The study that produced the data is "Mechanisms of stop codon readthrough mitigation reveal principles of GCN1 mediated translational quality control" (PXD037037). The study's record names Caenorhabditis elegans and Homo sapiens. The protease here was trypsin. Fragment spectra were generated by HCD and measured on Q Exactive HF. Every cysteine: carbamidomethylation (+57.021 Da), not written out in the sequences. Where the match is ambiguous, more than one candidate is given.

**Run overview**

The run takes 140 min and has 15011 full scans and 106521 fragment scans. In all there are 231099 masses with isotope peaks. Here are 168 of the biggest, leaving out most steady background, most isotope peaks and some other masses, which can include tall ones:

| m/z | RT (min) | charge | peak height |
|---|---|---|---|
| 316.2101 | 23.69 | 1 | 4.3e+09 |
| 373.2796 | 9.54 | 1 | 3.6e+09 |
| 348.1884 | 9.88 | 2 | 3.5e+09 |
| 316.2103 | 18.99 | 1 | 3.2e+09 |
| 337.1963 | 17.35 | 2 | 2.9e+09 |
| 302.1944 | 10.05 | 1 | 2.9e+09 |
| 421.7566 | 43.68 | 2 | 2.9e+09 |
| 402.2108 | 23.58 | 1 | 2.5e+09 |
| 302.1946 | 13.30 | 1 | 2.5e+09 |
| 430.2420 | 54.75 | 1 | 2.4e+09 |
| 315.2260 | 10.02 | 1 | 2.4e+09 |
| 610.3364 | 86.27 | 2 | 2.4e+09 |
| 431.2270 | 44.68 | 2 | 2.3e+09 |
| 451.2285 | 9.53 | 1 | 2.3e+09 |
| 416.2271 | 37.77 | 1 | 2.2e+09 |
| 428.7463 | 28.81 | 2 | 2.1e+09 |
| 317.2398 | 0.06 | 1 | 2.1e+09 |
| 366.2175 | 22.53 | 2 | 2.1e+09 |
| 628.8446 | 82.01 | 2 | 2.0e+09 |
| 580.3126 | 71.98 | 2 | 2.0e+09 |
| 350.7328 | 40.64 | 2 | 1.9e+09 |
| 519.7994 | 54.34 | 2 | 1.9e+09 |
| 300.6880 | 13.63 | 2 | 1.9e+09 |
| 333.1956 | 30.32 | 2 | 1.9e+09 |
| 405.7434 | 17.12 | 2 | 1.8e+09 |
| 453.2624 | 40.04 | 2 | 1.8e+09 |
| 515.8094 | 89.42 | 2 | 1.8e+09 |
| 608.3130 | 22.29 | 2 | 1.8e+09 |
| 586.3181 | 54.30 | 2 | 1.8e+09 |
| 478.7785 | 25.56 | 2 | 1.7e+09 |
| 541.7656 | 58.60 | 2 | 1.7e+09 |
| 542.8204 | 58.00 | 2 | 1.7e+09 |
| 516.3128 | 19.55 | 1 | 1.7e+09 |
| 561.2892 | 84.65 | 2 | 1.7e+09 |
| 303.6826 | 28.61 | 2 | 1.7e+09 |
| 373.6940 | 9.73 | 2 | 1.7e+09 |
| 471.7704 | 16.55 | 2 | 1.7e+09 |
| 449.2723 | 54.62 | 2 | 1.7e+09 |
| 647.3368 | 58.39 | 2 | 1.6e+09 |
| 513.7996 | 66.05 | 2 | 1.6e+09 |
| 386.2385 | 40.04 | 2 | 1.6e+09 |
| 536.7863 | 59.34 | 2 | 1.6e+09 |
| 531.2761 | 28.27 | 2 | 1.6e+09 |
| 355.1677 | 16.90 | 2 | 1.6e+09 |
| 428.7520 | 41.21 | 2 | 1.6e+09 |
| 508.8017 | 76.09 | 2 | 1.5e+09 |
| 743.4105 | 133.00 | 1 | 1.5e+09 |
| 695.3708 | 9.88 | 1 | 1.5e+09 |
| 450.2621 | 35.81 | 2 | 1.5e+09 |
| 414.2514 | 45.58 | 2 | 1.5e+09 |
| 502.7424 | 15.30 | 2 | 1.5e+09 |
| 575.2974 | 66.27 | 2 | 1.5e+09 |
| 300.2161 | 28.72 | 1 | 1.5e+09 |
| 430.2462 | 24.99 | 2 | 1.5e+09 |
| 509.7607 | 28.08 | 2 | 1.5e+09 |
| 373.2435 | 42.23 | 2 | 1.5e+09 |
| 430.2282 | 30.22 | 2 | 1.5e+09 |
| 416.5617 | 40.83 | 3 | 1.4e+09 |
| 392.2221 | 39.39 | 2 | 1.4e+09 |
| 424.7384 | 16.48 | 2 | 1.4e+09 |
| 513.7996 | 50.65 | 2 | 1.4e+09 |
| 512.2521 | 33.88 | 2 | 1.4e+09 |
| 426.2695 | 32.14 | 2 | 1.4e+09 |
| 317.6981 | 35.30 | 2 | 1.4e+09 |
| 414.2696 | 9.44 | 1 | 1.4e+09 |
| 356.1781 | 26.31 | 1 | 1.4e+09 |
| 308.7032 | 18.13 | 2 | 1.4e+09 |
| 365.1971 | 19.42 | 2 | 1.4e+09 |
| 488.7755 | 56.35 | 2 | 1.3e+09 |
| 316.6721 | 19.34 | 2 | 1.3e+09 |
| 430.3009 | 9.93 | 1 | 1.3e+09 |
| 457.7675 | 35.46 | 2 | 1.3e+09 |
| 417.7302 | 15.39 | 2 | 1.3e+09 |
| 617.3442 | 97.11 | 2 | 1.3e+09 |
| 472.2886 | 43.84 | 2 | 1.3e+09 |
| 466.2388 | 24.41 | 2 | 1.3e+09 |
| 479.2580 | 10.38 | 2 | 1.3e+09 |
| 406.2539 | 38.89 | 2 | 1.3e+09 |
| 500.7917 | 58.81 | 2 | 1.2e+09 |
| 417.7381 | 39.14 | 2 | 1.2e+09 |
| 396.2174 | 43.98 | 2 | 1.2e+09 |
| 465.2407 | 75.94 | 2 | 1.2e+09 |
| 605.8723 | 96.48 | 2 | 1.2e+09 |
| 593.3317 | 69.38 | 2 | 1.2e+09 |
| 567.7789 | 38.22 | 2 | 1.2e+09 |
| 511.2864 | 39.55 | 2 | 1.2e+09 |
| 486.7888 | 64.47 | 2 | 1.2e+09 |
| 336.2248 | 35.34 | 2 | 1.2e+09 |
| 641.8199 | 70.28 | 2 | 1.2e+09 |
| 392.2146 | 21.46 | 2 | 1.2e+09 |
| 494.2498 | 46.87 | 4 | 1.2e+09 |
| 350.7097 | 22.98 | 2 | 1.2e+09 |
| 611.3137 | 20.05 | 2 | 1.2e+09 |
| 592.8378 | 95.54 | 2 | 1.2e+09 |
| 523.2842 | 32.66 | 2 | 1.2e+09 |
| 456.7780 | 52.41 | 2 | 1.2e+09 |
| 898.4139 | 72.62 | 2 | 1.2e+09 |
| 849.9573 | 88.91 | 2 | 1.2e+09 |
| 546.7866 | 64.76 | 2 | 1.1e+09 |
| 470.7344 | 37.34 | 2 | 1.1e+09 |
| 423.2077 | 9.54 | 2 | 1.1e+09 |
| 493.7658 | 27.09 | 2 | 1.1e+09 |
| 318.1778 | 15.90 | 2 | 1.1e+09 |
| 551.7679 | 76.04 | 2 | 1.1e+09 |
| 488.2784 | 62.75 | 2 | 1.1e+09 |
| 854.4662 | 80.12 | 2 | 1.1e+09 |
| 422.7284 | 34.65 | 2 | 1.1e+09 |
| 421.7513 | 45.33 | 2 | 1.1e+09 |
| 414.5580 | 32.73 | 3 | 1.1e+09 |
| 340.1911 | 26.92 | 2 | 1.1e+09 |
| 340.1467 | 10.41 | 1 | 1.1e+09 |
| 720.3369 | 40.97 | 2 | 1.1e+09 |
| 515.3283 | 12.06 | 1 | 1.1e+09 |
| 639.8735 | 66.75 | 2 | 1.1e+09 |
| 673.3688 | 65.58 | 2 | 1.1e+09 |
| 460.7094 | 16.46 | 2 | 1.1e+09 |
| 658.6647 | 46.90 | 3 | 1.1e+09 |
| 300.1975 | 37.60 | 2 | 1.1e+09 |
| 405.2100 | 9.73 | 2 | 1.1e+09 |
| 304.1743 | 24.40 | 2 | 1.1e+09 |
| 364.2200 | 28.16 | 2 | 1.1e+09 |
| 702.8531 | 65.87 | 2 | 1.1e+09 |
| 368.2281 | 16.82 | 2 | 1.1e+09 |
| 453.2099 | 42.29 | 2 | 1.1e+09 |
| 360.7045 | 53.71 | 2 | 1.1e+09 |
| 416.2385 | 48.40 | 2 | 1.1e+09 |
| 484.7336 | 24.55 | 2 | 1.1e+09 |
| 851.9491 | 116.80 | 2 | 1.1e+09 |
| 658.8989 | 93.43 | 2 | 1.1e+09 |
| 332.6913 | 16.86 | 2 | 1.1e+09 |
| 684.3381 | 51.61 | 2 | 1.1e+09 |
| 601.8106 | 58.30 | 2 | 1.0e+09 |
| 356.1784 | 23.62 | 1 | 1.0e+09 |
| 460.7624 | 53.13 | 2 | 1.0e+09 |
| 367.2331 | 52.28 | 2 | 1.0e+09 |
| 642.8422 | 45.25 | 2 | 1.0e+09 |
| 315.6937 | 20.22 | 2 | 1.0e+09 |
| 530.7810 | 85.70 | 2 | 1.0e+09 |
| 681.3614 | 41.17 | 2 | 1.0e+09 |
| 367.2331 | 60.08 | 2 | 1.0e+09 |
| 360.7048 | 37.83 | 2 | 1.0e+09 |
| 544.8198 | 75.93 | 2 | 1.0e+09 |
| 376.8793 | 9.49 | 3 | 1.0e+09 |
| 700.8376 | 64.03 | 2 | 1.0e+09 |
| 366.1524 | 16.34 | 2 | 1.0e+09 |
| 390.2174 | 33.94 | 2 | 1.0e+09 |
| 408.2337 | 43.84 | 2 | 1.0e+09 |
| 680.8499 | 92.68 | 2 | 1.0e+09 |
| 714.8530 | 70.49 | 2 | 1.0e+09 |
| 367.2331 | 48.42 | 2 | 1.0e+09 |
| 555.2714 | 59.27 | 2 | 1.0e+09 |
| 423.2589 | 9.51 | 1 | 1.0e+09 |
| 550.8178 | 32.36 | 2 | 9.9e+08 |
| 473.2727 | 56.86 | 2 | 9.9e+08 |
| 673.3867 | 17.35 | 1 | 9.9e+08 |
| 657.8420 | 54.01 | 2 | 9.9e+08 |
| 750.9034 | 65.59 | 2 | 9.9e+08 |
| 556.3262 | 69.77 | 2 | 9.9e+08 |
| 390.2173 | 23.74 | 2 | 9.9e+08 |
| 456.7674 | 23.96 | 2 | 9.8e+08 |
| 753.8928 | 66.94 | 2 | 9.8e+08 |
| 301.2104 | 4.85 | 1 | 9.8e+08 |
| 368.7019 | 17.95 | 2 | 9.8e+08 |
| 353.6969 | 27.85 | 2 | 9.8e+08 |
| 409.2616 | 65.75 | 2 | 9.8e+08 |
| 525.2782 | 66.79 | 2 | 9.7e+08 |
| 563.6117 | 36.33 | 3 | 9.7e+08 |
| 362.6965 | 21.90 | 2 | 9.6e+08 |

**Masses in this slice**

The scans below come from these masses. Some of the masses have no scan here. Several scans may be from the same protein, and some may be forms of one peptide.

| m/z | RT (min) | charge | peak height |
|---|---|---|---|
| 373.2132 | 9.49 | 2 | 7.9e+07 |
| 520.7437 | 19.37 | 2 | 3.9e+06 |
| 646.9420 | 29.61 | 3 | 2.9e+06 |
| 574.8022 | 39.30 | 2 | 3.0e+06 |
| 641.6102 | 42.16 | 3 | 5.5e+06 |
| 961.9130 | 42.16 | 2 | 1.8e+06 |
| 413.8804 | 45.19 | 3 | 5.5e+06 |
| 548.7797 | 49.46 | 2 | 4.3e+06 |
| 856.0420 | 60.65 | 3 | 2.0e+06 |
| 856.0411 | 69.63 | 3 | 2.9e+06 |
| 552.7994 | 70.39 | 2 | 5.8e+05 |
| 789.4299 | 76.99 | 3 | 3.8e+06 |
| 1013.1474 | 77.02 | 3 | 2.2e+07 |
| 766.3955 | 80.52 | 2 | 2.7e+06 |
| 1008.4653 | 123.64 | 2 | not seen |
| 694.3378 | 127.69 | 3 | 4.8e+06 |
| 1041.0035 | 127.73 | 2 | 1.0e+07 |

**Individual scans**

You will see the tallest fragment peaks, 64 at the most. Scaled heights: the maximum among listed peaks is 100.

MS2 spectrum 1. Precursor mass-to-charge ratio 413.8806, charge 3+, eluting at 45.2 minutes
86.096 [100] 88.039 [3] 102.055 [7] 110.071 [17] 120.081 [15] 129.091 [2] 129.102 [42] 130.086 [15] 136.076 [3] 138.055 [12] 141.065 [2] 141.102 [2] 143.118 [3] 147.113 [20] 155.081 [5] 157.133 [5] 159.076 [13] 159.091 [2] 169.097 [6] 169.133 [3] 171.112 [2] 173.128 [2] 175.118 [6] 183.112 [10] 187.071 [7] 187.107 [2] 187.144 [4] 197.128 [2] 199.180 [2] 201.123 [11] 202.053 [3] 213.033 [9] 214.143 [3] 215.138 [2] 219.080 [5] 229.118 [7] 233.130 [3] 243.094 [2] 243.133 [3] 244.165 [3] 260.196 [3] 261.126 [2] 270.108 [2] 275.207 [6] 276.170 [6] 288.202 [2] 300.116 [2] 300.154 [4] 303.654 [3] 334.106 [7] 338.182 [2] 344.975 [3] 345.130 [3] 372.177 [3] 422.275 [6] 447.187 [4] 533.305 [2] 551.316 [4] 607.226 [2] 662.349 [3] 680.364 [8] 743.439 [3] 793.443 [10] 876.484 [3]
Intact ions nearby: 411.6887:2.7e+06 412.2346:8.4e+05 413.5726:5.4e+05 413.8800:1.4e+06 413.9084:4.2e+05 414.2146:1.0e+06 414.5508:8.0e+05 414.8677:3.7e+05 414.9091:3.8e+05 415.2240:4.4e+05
What each peak is: y1 +K at 147.113, y2 +K at 275.207, y3 +F at 422.275, y4 +E at 551.316, y5 +E at 680.364, y6 +L at 793.443, b2 +LD at 229.118, b3 +A at 300.154, b4 +M[+15.9949] at 447.187, y1-H2O at 129.102, y1-NH3 at 130.086, y4-H2O at 533.305, y5-H2O at 662.349, y7-CH4SO at 876.484, a2 at 201.123, internal-DA-CO at 159.076, internal-DA at 187.071, internal-LE-CO at 215.138, internal-AM[+15.9949] at 219.080, internal-M[+15.9949]L-CO at 233.130, internal-LE at 243.133, internal-M[+15.9949]L at 261.126, internal-FK at 276.170, internal-DAM[+15.9949] at 334.106, internal-LEE at 372.177, immonium L/I at 86.096, immonium D at 88.039, immonium E at 102.055, immonium F at 120.081
Proposed sequence: LDAM[+15.9949]LEEFKK, 0.99
From: Metal transporter CNNM4 (CNNM4, Q6P4Q7, Homo sapiens) (or a close relative)

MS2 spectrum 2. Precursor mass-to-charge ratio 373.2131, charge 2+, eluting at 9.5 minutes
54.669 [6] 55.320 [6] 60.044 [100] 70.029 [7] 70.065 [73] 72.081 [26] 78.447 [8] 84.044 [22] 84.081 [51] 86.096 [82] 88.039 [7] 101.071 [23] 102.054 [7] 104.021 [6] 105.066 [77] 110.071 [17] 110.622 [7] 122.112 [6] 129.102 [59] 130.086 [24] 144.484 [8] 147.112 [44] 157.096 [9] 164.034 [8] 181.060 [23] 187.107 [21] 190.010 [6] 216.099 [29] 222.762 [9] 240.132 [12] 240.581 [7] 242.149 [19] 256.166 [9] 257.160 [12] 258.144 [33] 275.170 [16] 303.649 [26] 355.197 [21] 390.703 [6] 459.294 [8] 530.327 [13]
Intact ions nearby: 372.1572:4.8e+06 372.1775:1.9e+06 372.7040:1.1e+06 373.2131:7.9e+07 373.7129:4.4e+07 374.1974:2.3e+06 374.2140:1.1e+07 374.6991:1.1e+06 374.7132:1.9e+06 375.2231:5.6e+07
What each peak is: y1 +K at 147.112, y2 +Q at 275.170, y4 +AL at 459.294, y5 +A at 530.327, b2 +SQ at 216.099, y1-H2O at 129.102, y1-NH3 at 130.086, y2-H2O at 257.160, y2-NH3 at 258.144, a1 at 60.044, internal-AAL at 256.166, immonium Q-NH3 at 84.044, immonium K-NH3 at 84.081, immonium L/I at 86.096, immonium Q at 101.071
Proposed sequence: SQAALQK, 0.60 / something else, 0.40
From: MICOS complex subunit MIC13 (MICOS13, Q5XKP0, Homo sapiens) (or a close relative), if the peptide is right

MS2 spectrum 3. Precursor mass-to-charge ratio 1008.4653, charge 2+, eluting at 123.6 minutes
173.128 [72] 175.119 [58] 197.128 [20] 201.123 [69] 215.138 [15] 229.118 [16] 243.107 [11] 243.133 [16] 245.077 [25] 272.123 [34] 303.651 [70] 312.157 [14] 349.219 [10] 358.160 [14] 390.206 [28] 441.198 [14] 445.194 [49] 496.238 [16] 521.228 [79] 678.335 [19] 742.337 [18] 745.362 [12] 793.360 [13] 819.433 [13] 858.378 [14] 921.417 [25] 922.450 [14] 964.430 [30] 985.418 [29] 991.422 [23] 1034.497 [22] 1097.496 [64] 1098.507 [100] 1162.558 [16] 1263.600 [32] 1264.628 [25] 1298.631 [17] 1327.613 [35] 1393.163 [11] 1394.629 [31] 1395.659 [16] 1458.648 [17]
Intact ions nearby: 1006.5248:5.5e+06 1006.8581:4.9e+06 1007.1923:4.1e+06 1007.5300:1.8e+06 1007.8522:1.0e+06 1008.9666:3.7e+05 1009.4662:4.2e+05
What each peak is: y1 +R at 175.119, y5 at 742.337, y7 +QD at 985.418, y8 +L at 1098.507, y10 +TQ at 1327.613, y11 +M at 1458.648, b2 +TV at 201.123, b4 +ED at 445.194, y5-CH4SO at 678.335, b3-H2O at 312.157, a2 at 173.128, internal-EDI at 358.160
Proposed sequence: TVEDIMTQLQDCFM[+15.9949]IR, 0.99
From: Metal transporter CNNM4 (CNNM4, Q6P4Q7, Homo sapiens)

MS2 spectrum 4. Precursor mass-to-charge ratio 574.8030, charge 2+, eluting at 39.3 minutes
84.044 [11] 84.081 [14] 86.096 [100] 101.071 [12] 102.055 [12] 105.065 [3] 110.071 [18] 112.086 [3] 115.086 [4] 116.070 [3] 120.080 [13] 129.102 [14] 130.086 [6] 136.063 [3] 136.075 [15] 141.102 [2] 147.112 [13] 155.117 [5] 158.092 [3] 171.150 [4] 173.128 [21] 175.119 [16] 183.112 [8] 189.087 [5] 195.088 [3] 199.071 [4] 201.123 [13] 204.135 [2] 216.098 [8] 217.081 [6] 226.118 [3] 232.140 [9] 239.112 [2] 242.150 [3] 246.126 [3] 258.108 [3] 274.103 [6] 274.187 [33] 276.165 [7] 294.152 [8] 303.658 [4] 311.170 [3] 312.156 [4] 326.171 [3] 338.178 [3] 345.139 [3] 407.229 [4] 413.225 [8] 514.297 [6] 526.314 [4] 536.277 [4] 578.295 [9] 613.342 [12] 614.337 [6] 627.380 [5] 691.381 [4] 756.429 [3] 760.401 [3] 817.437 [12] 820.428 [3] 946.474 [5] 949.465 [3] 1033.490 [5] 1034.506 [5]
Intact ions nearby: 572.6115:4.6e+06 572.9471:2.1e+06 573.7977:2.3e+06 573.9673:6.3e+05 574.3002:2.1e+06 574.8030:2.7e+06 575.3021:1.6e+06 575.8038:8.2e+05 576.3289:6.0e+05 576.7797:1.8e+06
What each peak is: y1 +K at 147.112, y2 +M[+15.9949] at 294.152, y3 +L at 407.229, y5 +GN at 578.295, y6 +I at 691.381, y7 +E at 820.428, b2 +IS at 201.123, y1-H2O at 129.102, y1-NH3 at 130.086, y5-CH4SO at 514.297, y6-CH4SO at 627.380, y7-CH4SO at 756.429, b2-H2O at 183.112, b3-H2O at 311.170, b3-NH3 at 312.156, a2 at 173.128, internal-SQE at 345.139, immonium E-H2O at 84.044, immonium K-NH3 at 84.081, immonium L/I at 86.096, immonium Q at 101.071, immonium E at 102.055
Proposed sequence: ISQEIGNLM[+15.9949]K, 0.99
From: Prolyl 3-hydroxylase 1 (P3H1, Q32P28, Homo sapiens)

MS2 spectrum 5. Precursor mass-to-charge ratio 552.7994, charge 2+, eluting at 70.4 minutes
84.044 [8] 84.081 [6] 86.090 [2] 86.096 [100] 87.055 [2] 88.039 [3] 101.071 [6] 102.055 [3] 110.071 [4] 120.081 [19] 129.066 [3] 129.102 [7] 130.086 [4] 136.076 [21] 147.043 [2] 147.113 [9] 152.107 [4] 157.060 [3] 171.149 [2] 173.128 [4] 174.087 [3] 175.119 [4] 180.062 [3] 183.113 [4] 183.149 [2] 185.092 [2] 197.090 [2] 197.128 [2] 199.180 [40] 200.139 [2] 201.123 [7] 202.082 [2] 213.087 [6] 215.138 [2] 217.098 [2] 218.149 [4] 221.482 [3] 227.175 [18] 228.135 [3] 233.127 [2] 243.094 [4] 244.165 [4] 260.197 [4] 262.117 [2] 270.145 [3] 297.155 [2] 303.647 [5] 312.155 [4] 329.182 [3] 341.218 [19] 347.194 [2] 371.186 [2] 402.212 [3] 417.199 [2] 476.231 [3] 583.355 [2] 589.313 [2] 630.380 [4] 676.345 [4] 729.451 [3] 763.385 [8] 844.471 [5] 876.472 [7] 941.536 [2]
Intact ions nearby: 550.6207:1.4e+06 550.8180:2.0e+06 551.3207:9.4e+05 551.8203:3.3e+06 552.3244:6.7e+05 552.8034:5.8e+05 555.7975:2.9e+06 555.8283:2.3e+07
What each peak is: y1 +K at 147.113, y2 +L at 260.197, y5 +IQE at 630.380, y6 +V at 729.451, y7 +D at 844.471, y8 +P at 941.536, y1-H2O at 129.102, y1-NH3 at 130.086, a2 at 233.127, internal-PDV at 312.155, internal-VIQ at 341.218, immonium E-H2O at 84.044, immonium K-NH3 at 84.081, immonium L/I at 86.096, immonium D at 88.039, immonium Q at 101.071, immonium E at 102.055, immonium Y at 136.076
Proposed sequence: YPDVIQELK, 0.99
From: Metal transporter CNNM4 (CNNM4, Q6P4Q7, Homo sapiens)

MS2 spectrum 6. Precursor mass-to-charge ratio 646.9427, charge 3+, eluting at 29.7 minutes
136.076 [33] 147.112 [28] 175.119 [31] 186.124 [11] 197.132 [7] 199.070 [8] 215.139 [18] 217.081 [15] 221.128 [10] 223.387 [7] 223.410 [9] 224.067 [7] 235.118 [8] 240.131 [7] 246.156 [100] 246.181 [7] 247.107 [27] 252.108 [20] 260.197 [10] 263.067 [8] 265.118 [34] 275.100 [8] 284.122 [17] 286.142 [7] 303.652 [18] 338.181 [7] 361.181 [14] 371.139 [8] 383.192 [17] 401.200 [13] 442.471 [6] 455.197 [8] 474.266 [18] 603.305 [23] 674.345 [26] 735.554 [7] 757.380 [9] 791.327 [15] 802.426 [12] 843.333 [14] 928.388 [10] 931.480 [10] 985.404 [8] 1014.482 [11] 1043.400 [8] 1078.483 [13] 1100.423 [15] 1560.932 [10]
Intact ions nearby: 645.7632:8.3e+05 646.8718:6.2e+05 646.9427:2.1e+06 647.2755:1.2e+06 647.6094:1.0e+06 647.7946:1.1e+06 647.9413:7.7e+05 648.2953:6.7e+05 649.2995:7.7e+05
What each peak is: y1 +R at 175.119, y2 +A at 246.156, y3 +D at 361.181, y4 +I at 474.266, y5 +E at 603.305, y6 +A at 674.345, y10 at 1078.483, y7-CH4SO at 757.380, y10-CH4SO at 1014.482, b2-H2O at 275.100, b7-H2O at 843.333, b9-H2O at 985.404, b10-H2O at 1100.423, a2 at 265.118, internal-SE-H2O at 199.070, internal-SE at 217.081, internal-DM[+15.9949] at 263.067, immonium Y at 136.076
Proposed sequence: EYSSEHQAADM[+15.9949]AEIDAR, 0.90
From: Centrosomal protein CCDC61 (CCDC61, Q9Y6R9, Homo sapiens)

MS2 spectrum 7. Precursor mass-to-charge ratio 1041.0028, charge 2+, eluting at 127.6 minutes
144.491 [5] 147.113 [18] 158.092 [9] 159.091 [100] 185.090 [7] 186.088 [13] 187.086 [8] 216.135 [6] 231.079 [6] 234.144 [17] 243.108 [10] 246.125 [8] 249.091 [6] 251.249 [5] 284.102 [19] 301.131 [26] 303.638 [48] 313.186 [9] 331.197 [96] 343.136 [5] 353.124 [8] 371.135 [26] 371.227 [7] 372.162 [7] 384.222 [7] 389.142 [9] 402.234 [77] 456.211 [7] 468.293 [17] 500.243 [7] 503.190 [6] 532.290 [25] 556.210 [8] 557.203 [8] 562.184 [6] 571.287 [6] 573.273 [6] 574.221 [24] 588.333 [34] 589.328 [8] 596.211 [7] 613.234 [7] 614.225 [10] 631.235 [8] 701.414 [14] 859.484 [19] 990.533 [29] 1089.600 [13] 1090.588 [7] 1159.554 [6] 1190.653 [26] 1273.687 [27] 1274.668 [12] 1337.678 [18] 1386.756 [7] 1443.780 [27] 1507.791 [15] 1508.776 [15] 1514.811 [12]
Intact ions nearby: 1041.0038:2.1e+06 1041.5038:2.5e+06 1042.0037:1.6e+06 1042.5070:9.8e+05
What each peak is: y1 +K at 147.113, y2 +S at 234.144, y3 +P at 331.197, y4 +A at 402.234, y6 +SV at 588.333, y7 +L at 701.414, y9 +SA at 859.484, y10 +M at 990.533, y11 +V at 1089.600, y12 +T at 1190.653, y13 +M[+15.9949] at 1337.678, y15 +GI at 1507.791, b3 +DSW at 389.142, b4 +N at 503.190, b5 +A at 574.221, b6 +G at 631.235, y2-H2O at 216.135, y3-H2O at 313.186, y4-H2O at 384.222, y13-CH4SO at 1273.687, y14-CH4SO at 1386.756, y15-CH4SO at 1443.780, b3-H2O at 371.135, b5-H2O at 556.210, b5-NH3 at 557.203, b6-H2O at 613.234, b6-NH3 at 614.225, internal-NA-CO at 158.092, internal-PS at 185.090, internal-NA at 186.088, internal-M[+15.9949]T-H2O at 231.079, internal-NAG at 243.108, internal-M[+15.9949]T at 249.091, internal-WN at 301.131, internal-ALSV at 371.227, immonium W at 159.091
Proposed sequence: DSWNAGIM[+15.9949]TVMSALSVAPSK, 0.99
From: MICOS complex subunit MIC13 (MICOS13, Q5XKP0, Homo sapiens)

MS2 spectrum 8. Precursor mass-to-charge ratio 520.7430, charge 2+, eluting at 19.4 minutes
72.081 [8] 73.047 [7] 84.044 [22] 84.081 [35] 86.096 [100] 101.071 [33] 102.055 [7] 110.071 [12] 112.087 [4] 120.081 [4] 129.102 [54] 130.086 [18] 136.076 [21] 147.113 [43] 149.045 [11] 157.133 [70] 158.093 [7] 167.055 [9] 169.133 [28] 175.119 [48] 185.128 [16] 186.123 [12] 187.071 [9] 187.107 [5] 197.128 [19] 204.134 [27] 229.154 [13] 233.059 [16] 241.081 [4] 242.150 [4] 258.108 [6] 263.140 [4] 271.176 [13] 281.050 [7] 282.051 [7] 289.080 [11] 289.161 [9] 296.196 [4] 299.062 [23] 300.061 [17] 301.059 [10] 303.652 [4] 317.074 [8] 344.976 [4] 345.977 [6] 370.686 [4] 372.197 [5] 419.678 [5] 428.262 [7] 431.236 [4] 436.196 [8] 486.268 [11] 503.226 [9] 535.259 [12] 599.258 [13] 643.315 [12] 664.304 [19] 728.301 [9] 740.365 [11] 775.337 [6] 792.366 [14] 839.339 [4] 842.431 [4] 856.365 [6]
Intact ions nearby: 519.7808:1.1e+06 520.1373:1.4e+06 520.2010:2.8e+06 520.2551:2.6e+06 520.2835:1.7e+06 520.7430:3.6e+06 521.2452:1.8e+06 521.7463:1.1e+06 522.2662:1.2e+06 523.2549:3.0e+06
What each peak is: y1 +R at 175.119, y2 +N at 289.161, y3 +M[+15.9949] at 436.196, y4 +Y at 599.258, y5 +E at 728.301, y6 +Q at 856.365, b2 +AL at 185.128, y1-NH3 at 158.093, y3-CH4SO at 372.197, y4-CH4SO at 535.259, y5-CH4SO at 664.304, y6-CH4SO at 792.366, y6-NH3 at 839.339, y6-H2O(2+) at 419.678, a2 at 157.133, immonium E-H2O at 84.044, immonium L/I at 86.096, immonium Q at 101.071, immonium E at 102.055, immonium R-NH3 at 112.087, immonium Y at 136.076
Proposed sequence: ALQEYM[+15.9949]NR, 0.99
From: Centrosomal protein CCDC61 (CCDC61, Q9Y6R9, Homo sapiens)

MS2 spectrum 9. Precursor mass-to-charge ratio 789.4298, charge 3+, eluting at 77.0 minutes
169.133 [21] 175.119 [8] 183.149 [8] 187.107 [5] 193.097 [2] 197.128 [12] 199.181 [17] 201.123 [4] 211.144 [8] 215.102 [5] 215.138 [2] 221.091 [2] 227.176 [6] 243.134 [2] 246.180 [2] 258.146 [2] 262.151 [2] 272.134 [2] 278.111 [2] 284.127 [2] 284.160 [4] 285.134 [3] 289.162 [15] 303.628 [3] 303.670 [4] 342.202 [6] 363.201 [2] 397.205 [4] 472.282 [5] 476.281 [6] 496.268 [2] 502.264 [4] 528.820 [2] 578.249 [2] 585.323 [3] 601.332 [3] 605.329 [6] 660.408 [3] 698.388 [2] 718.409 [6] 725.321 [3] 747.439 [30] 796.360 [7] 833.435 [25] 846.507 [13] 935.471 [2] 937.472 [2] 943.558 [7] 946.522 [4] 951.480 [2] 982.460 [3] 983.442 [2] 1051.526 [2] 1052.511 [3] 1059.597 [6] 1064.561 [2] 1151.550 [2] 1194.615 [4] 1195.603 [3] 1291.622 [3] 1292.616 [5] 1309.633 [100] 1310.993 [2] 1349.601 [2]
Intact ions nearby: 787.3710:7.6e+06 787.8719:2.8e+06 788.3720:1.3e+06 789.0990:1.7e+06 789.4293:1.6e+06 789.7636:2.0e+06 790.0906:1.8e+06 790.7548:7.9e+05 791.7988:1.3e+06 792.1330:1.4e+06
What each peak is: -
Proposed sequence: no confident match

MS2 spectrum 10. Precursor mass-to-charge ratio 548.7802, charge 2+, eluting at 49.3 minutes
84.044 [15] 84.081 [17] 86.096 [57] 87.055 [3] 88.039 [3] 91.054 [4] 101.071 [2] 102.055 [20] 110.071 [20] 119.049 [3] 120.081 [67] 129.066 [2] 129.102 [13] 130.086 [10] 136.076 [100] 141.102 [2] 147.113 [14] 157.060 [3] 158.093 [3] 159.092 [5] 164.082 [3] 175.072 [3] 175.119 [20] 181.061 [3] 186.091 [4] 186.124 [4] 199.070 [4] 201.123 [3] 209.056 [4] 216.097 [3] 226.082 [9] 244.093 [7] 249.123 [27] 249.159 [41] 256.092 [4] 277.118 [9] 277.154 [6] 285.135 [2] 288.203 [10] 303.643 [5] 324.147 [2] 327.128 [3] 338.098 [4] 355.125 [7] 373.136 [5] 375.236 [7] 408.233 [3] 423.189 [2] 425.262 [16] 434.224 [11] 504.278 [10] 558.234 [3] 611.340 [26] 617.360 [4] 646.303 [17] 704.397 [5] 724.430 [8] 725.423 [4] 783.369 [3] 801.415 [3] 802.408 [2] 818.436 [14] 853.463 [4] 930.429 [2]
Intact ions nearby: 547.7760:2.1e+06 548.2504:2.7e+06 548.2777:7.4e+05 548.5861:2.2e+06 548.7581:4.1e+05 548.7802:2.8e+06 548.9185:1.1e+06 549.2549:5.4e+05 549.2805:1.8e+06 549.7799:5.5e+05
What each peak is: y1 +R at 175.119, y2 +L at 288.203, y3 +H at 425.262, y4 +W at 611.340, y5 +I at 724.430, y6 +E at 853.463, b2 +EN at 244.093, b3 +E at 373.136, y1-NH3 at 158.093, y3-NH3 at 408.233, b2-H2O at 226.082, b3-H2O at 355.125, a1 at 102.055, a2 at 216.097, immonium E-H2O at 84.044, immonium L/I at 86.096, immonium N at 87.055, immonium H at 110.071, immonium W at 159.092
Proposed sequence: ENEIWHLR, 0.99
From: Centrosomal protein CCDC61 (CCDC61, Q9Y6R9, Homo sapiens)

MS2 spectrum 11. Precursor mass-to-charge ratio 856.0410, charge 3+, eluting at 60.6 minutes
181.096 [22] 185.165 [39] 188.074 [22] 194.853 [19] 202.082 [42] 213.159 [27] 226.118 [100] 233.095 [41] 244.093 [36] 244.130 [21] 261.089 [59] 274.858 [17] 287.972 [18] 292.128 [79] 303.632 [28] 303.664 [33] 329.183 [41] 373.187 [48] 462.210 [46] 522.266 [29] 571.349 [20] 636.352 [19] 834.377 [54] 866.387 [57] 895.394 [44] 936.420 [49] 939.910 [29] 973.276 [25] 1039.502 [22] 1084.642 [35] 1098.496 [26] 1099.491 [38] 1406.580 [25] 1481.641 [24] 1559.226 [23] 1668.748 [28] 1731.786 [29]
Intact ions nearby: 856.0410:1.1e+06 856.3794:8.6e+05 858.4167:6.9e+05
What each peak is: y12 at 1406.580, y15 +PID at 1731.786, y15(2+) at 866.387, y16(2+) +F at 939.910, b2 +ME at 261.089, y3-H2O at 329.183, a2 at 233.095, internal-PQF at 373.187
Proposed sequence: MENSPQFPIDGCTTHM[+15.9949]ENLAEK isolated at M+1, 0.60 / something else, 0.40
From: Metal transporter CNNM4 (CNNM4, Q6P4Q7, Homo sapiens), if the peptide is right

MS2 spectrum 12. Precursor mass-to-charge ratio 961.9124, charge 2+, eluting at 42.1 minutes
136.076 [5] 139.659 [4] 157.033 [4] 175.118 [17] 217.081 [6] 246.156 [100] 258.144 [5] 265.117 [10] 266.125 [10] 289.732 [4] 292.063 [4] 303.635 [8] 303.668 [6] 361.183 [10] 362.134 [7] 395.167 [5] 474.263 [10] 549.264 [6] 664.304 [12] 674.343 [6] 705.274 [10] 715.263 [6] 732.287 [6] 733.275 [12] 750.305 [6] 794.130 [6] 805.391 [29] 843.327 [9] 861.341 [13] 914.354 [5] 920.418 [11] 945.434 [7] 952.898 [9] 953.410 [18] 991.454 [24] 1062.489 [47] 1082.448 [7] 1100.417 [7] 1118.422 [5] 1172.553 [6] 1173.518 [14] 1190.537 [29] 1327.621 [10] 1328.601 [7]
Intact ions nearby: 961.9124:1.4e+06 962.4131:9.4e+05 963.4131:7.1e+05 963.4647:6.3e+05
Relative to scan 6, the neutral mass is about 16.00 Da lighter. Recurring here: scan 6's y1, y2, y3, y4 and y6. Moved by the same mass: that scan's y10 to 1062.489.
What each peak is: y1 +R at 175.118, y2 +A at 246.156, y3 +D at 361.183, y4 +I at 474.263, y6 +AE at 674.343, y7 +M at 805.391, y8 +D at 920.418, y9 +A at 991.454, y10 +A at 1062.489, y11 +Q at 1190.537, y12 +H at 1327.621, y12(2+) at 664.304, b6 at 733.275, b7 +Q at 861.341, b10 +AAD at 1118.422, y11-H2O at 1172.553, y11-NH3 at 1173.518, b3-H2O at 362.134, b6-H2O at 715.263, b7-H2O at 843.327, b8-H2O at 914.354, b10-H2O at 1100.417, a2 at 265.117, p-H2O(2+) at 952.898, p-NH3(2+) at 953.410, internal-SE at 217.081, internal-HQ at 266.125, internal-EHQ at 395.167, immonium Y at 136.076
Proposed sequence: EYSSEHQAADMAEIDAR, 0.99
From: Centrosomal protein CCDC61 (CCDC61, Q9Y6R9, Homo sapiens)

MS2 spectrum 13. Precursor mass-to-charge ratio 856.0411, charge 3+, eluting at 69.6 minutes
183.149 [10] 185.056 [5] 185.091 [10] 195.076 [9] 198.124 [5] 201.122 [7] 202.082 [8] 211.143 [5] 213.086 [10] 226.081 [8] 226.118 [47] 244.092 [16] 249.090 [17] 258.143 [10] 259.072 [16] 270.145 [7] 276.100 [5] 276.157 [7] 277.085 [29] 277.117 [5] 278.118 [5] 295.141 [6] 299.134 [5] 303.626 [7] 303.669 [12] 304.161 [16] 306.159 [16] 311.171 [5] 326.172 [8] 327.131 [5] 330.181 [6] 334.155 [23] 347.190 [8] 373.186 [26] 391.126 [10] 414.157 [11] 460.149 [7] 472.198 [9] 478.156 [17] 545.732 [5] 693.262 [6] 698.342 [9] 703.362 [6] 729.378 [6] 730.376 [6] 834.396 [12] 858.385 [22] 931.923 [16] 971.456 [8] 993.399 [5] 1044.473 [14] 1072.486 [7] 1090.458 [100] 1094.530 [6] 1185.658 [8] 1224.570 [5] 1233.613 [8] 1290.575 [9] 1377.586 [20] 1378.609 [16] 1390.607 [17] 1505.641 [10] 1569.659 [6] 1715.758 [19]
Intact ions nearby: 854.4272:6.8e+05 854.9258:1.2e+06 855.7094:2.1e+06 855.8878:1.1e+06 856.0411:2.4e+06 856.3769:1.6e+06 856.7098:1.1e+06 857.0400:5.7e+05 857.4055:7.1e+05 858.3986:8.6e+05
What each peak is: y2 +EK at 276.157, y3 +A at 347.190, y6 +ENL at 703.362, y7 +M at 834.396, y8 +H at 971.456, y9 +T at 1072.486, y12 +GCT at 1390.607, y13 +D at 1505.641, y15 +PI at 1715.758, y15(2+) at 858.385, y16(2+) +F at 931.923, y18(2+) +PQ at 1044.473, b2 +M[+15.9949]E at 277.085, b3 +N at 391.126, b4 +S at 478.156, y2-H2O at 258.143, b2-CH4SO at 213.086, b2-H2O at 259.072, b3-CH4SO at 327.131, b4-CH4SO at 414.157, b4-H2O at 460.149, a2 at 249.090, internal-NSP at 299.134, internal-PID at 326.172, internal-PQF at 373.186
Proposed sequence: M[+15.9949]ENSPQFPIDGCTTHMENLAEK isolated at M+1, 0.99
From: Metal transporter CNNM4 (CNNM4, Q6P4Q7, Homo sapiens)

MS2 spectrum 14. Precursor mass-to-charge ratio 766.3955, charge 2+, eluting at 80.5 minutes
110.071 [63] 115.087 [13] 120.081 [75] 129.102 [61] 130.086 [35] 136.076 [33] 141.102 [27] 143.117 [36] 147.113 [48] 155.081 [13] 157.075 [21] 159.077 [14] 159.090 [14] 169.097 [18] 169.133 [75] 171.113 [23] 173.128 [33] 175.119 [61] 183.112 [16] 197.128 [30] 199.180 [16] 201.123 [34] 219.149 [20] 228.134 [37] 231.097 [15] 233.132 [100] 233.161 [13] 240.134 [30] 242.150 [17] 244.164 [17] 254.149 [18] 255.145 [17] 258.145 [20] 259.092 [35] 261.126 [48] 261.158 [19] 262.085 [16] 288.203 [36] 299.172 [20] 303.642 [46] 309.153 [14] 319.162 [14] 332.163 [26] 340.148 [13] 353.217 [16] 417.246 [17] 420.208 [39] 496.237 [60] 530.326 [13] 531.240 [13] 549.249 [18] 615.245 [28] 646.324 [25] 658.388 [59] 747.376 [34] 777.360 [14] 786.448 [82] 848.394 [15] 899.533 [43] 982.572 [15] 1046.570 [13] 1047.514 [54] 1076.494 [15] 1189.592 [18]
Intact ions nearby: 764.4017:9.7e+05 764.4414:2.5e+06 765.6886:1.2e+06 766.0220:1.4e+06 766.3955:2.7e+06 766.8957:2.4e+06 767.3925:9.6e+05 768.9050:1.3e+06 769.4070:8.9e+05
What each peak is: y1 +R at 175.119, y2 +L at 288.203, y3 +E at 417.246, y4 +L at 530.326, y6 +GA at 658.388, y7 +Q at 786.448, y8 +I at 899.533, y9 +M[+15.9949] at 1046.570, b2 +EE at 259.092, y9-CH4SO at 982.572, b5-H2O at 615.245, a2 at 231.097, internal-GAL at 242.150, internal-IQG at 299.172
Proposed sequence: EELNM[+15.9949]IQGALELR, 0.90
From: Metal transporter CNNM4 (CNNM4, Q6P4Q7, Homo sapiens)

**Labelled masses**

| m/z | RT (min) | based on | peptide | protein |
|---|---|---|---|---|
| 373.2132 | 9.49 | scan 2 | SQAALQK (uncertain) | MICOS13 (or a close relative), if the peptide is right |
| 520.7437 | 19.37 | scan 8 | ALQEYM[+15.9949]NR | CCDC61 |
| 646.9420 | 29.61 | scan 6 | EYSSEHQAADM[+15.9949]AEIDAR | CCDC61 |
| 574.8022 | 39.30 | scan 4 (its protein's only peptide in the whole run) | ISQEIGNLM[+15.9949]K | P3H1 (rests on one peptide) |
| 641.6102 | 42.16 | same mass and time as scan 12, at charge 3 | EYSSEHQAADMAEIDAR | CCDC61 |
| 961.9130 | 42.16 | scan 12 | EYSSEHQAADMAEIDAR | CCDC61 |
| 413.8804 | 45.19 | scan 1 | LDAM[+15.9949]LEEFKK | CNNM4 (or a close relative) |
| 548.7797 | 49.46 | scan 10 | ENEIWHLR | CCDC61 |
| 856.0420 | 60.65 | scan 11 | MENSPQFPIDGCTTHM[+15.9949]ENLAEK isolated at M+1 (uncertain) | CNNM4, if the peptide is right |
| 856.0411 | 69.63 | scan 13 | M[+15.9949]ENSPQFPIDGCTTHMENLAEK isolated at M+1 | CNNM4 |
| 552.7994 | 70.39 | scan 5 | YPDVIQELK | CNNM4 |
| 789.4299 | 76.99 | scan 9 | unknown | - |
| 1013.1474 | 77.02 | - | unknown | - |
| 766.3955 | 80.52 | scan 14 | EELNM[+15.9949]IQGALELR | CNNM4 |
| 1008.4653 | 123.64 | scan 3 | TVEDIMTQLQDCFM[+15.9949]IR | CNNM4 |
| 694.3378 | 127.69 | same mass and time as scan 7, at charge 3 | DSWNAGIM[+15.9949]TVMSALSVAPSK | MICOS13 |
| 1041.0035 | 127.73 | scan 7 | DSWNAGIM[+15.9949]TVMSALSVAPSK | MICOS13 |

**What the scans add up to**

- Scans 1, 3, 5, 13 and 14: 5 peptides of Metal transporter CNNM4 (CNNM4, Q6P4Q7, Homo sapiens). These scans cover residues 357-369, 372-387, 458-467, 581-589 and 725-746 of its 775 residues. 1 of the peptides could also come from a close relative. Scan 11 may belong here too.
- Scans 6, 8, 10 and 12: 3 peptides of Centrosomal protein CCDC61 (CCDC61, Q9Y6R9, Homo sapiens). These scans cover residues 175-182, 481-497 and 500-507 of its 512 residues.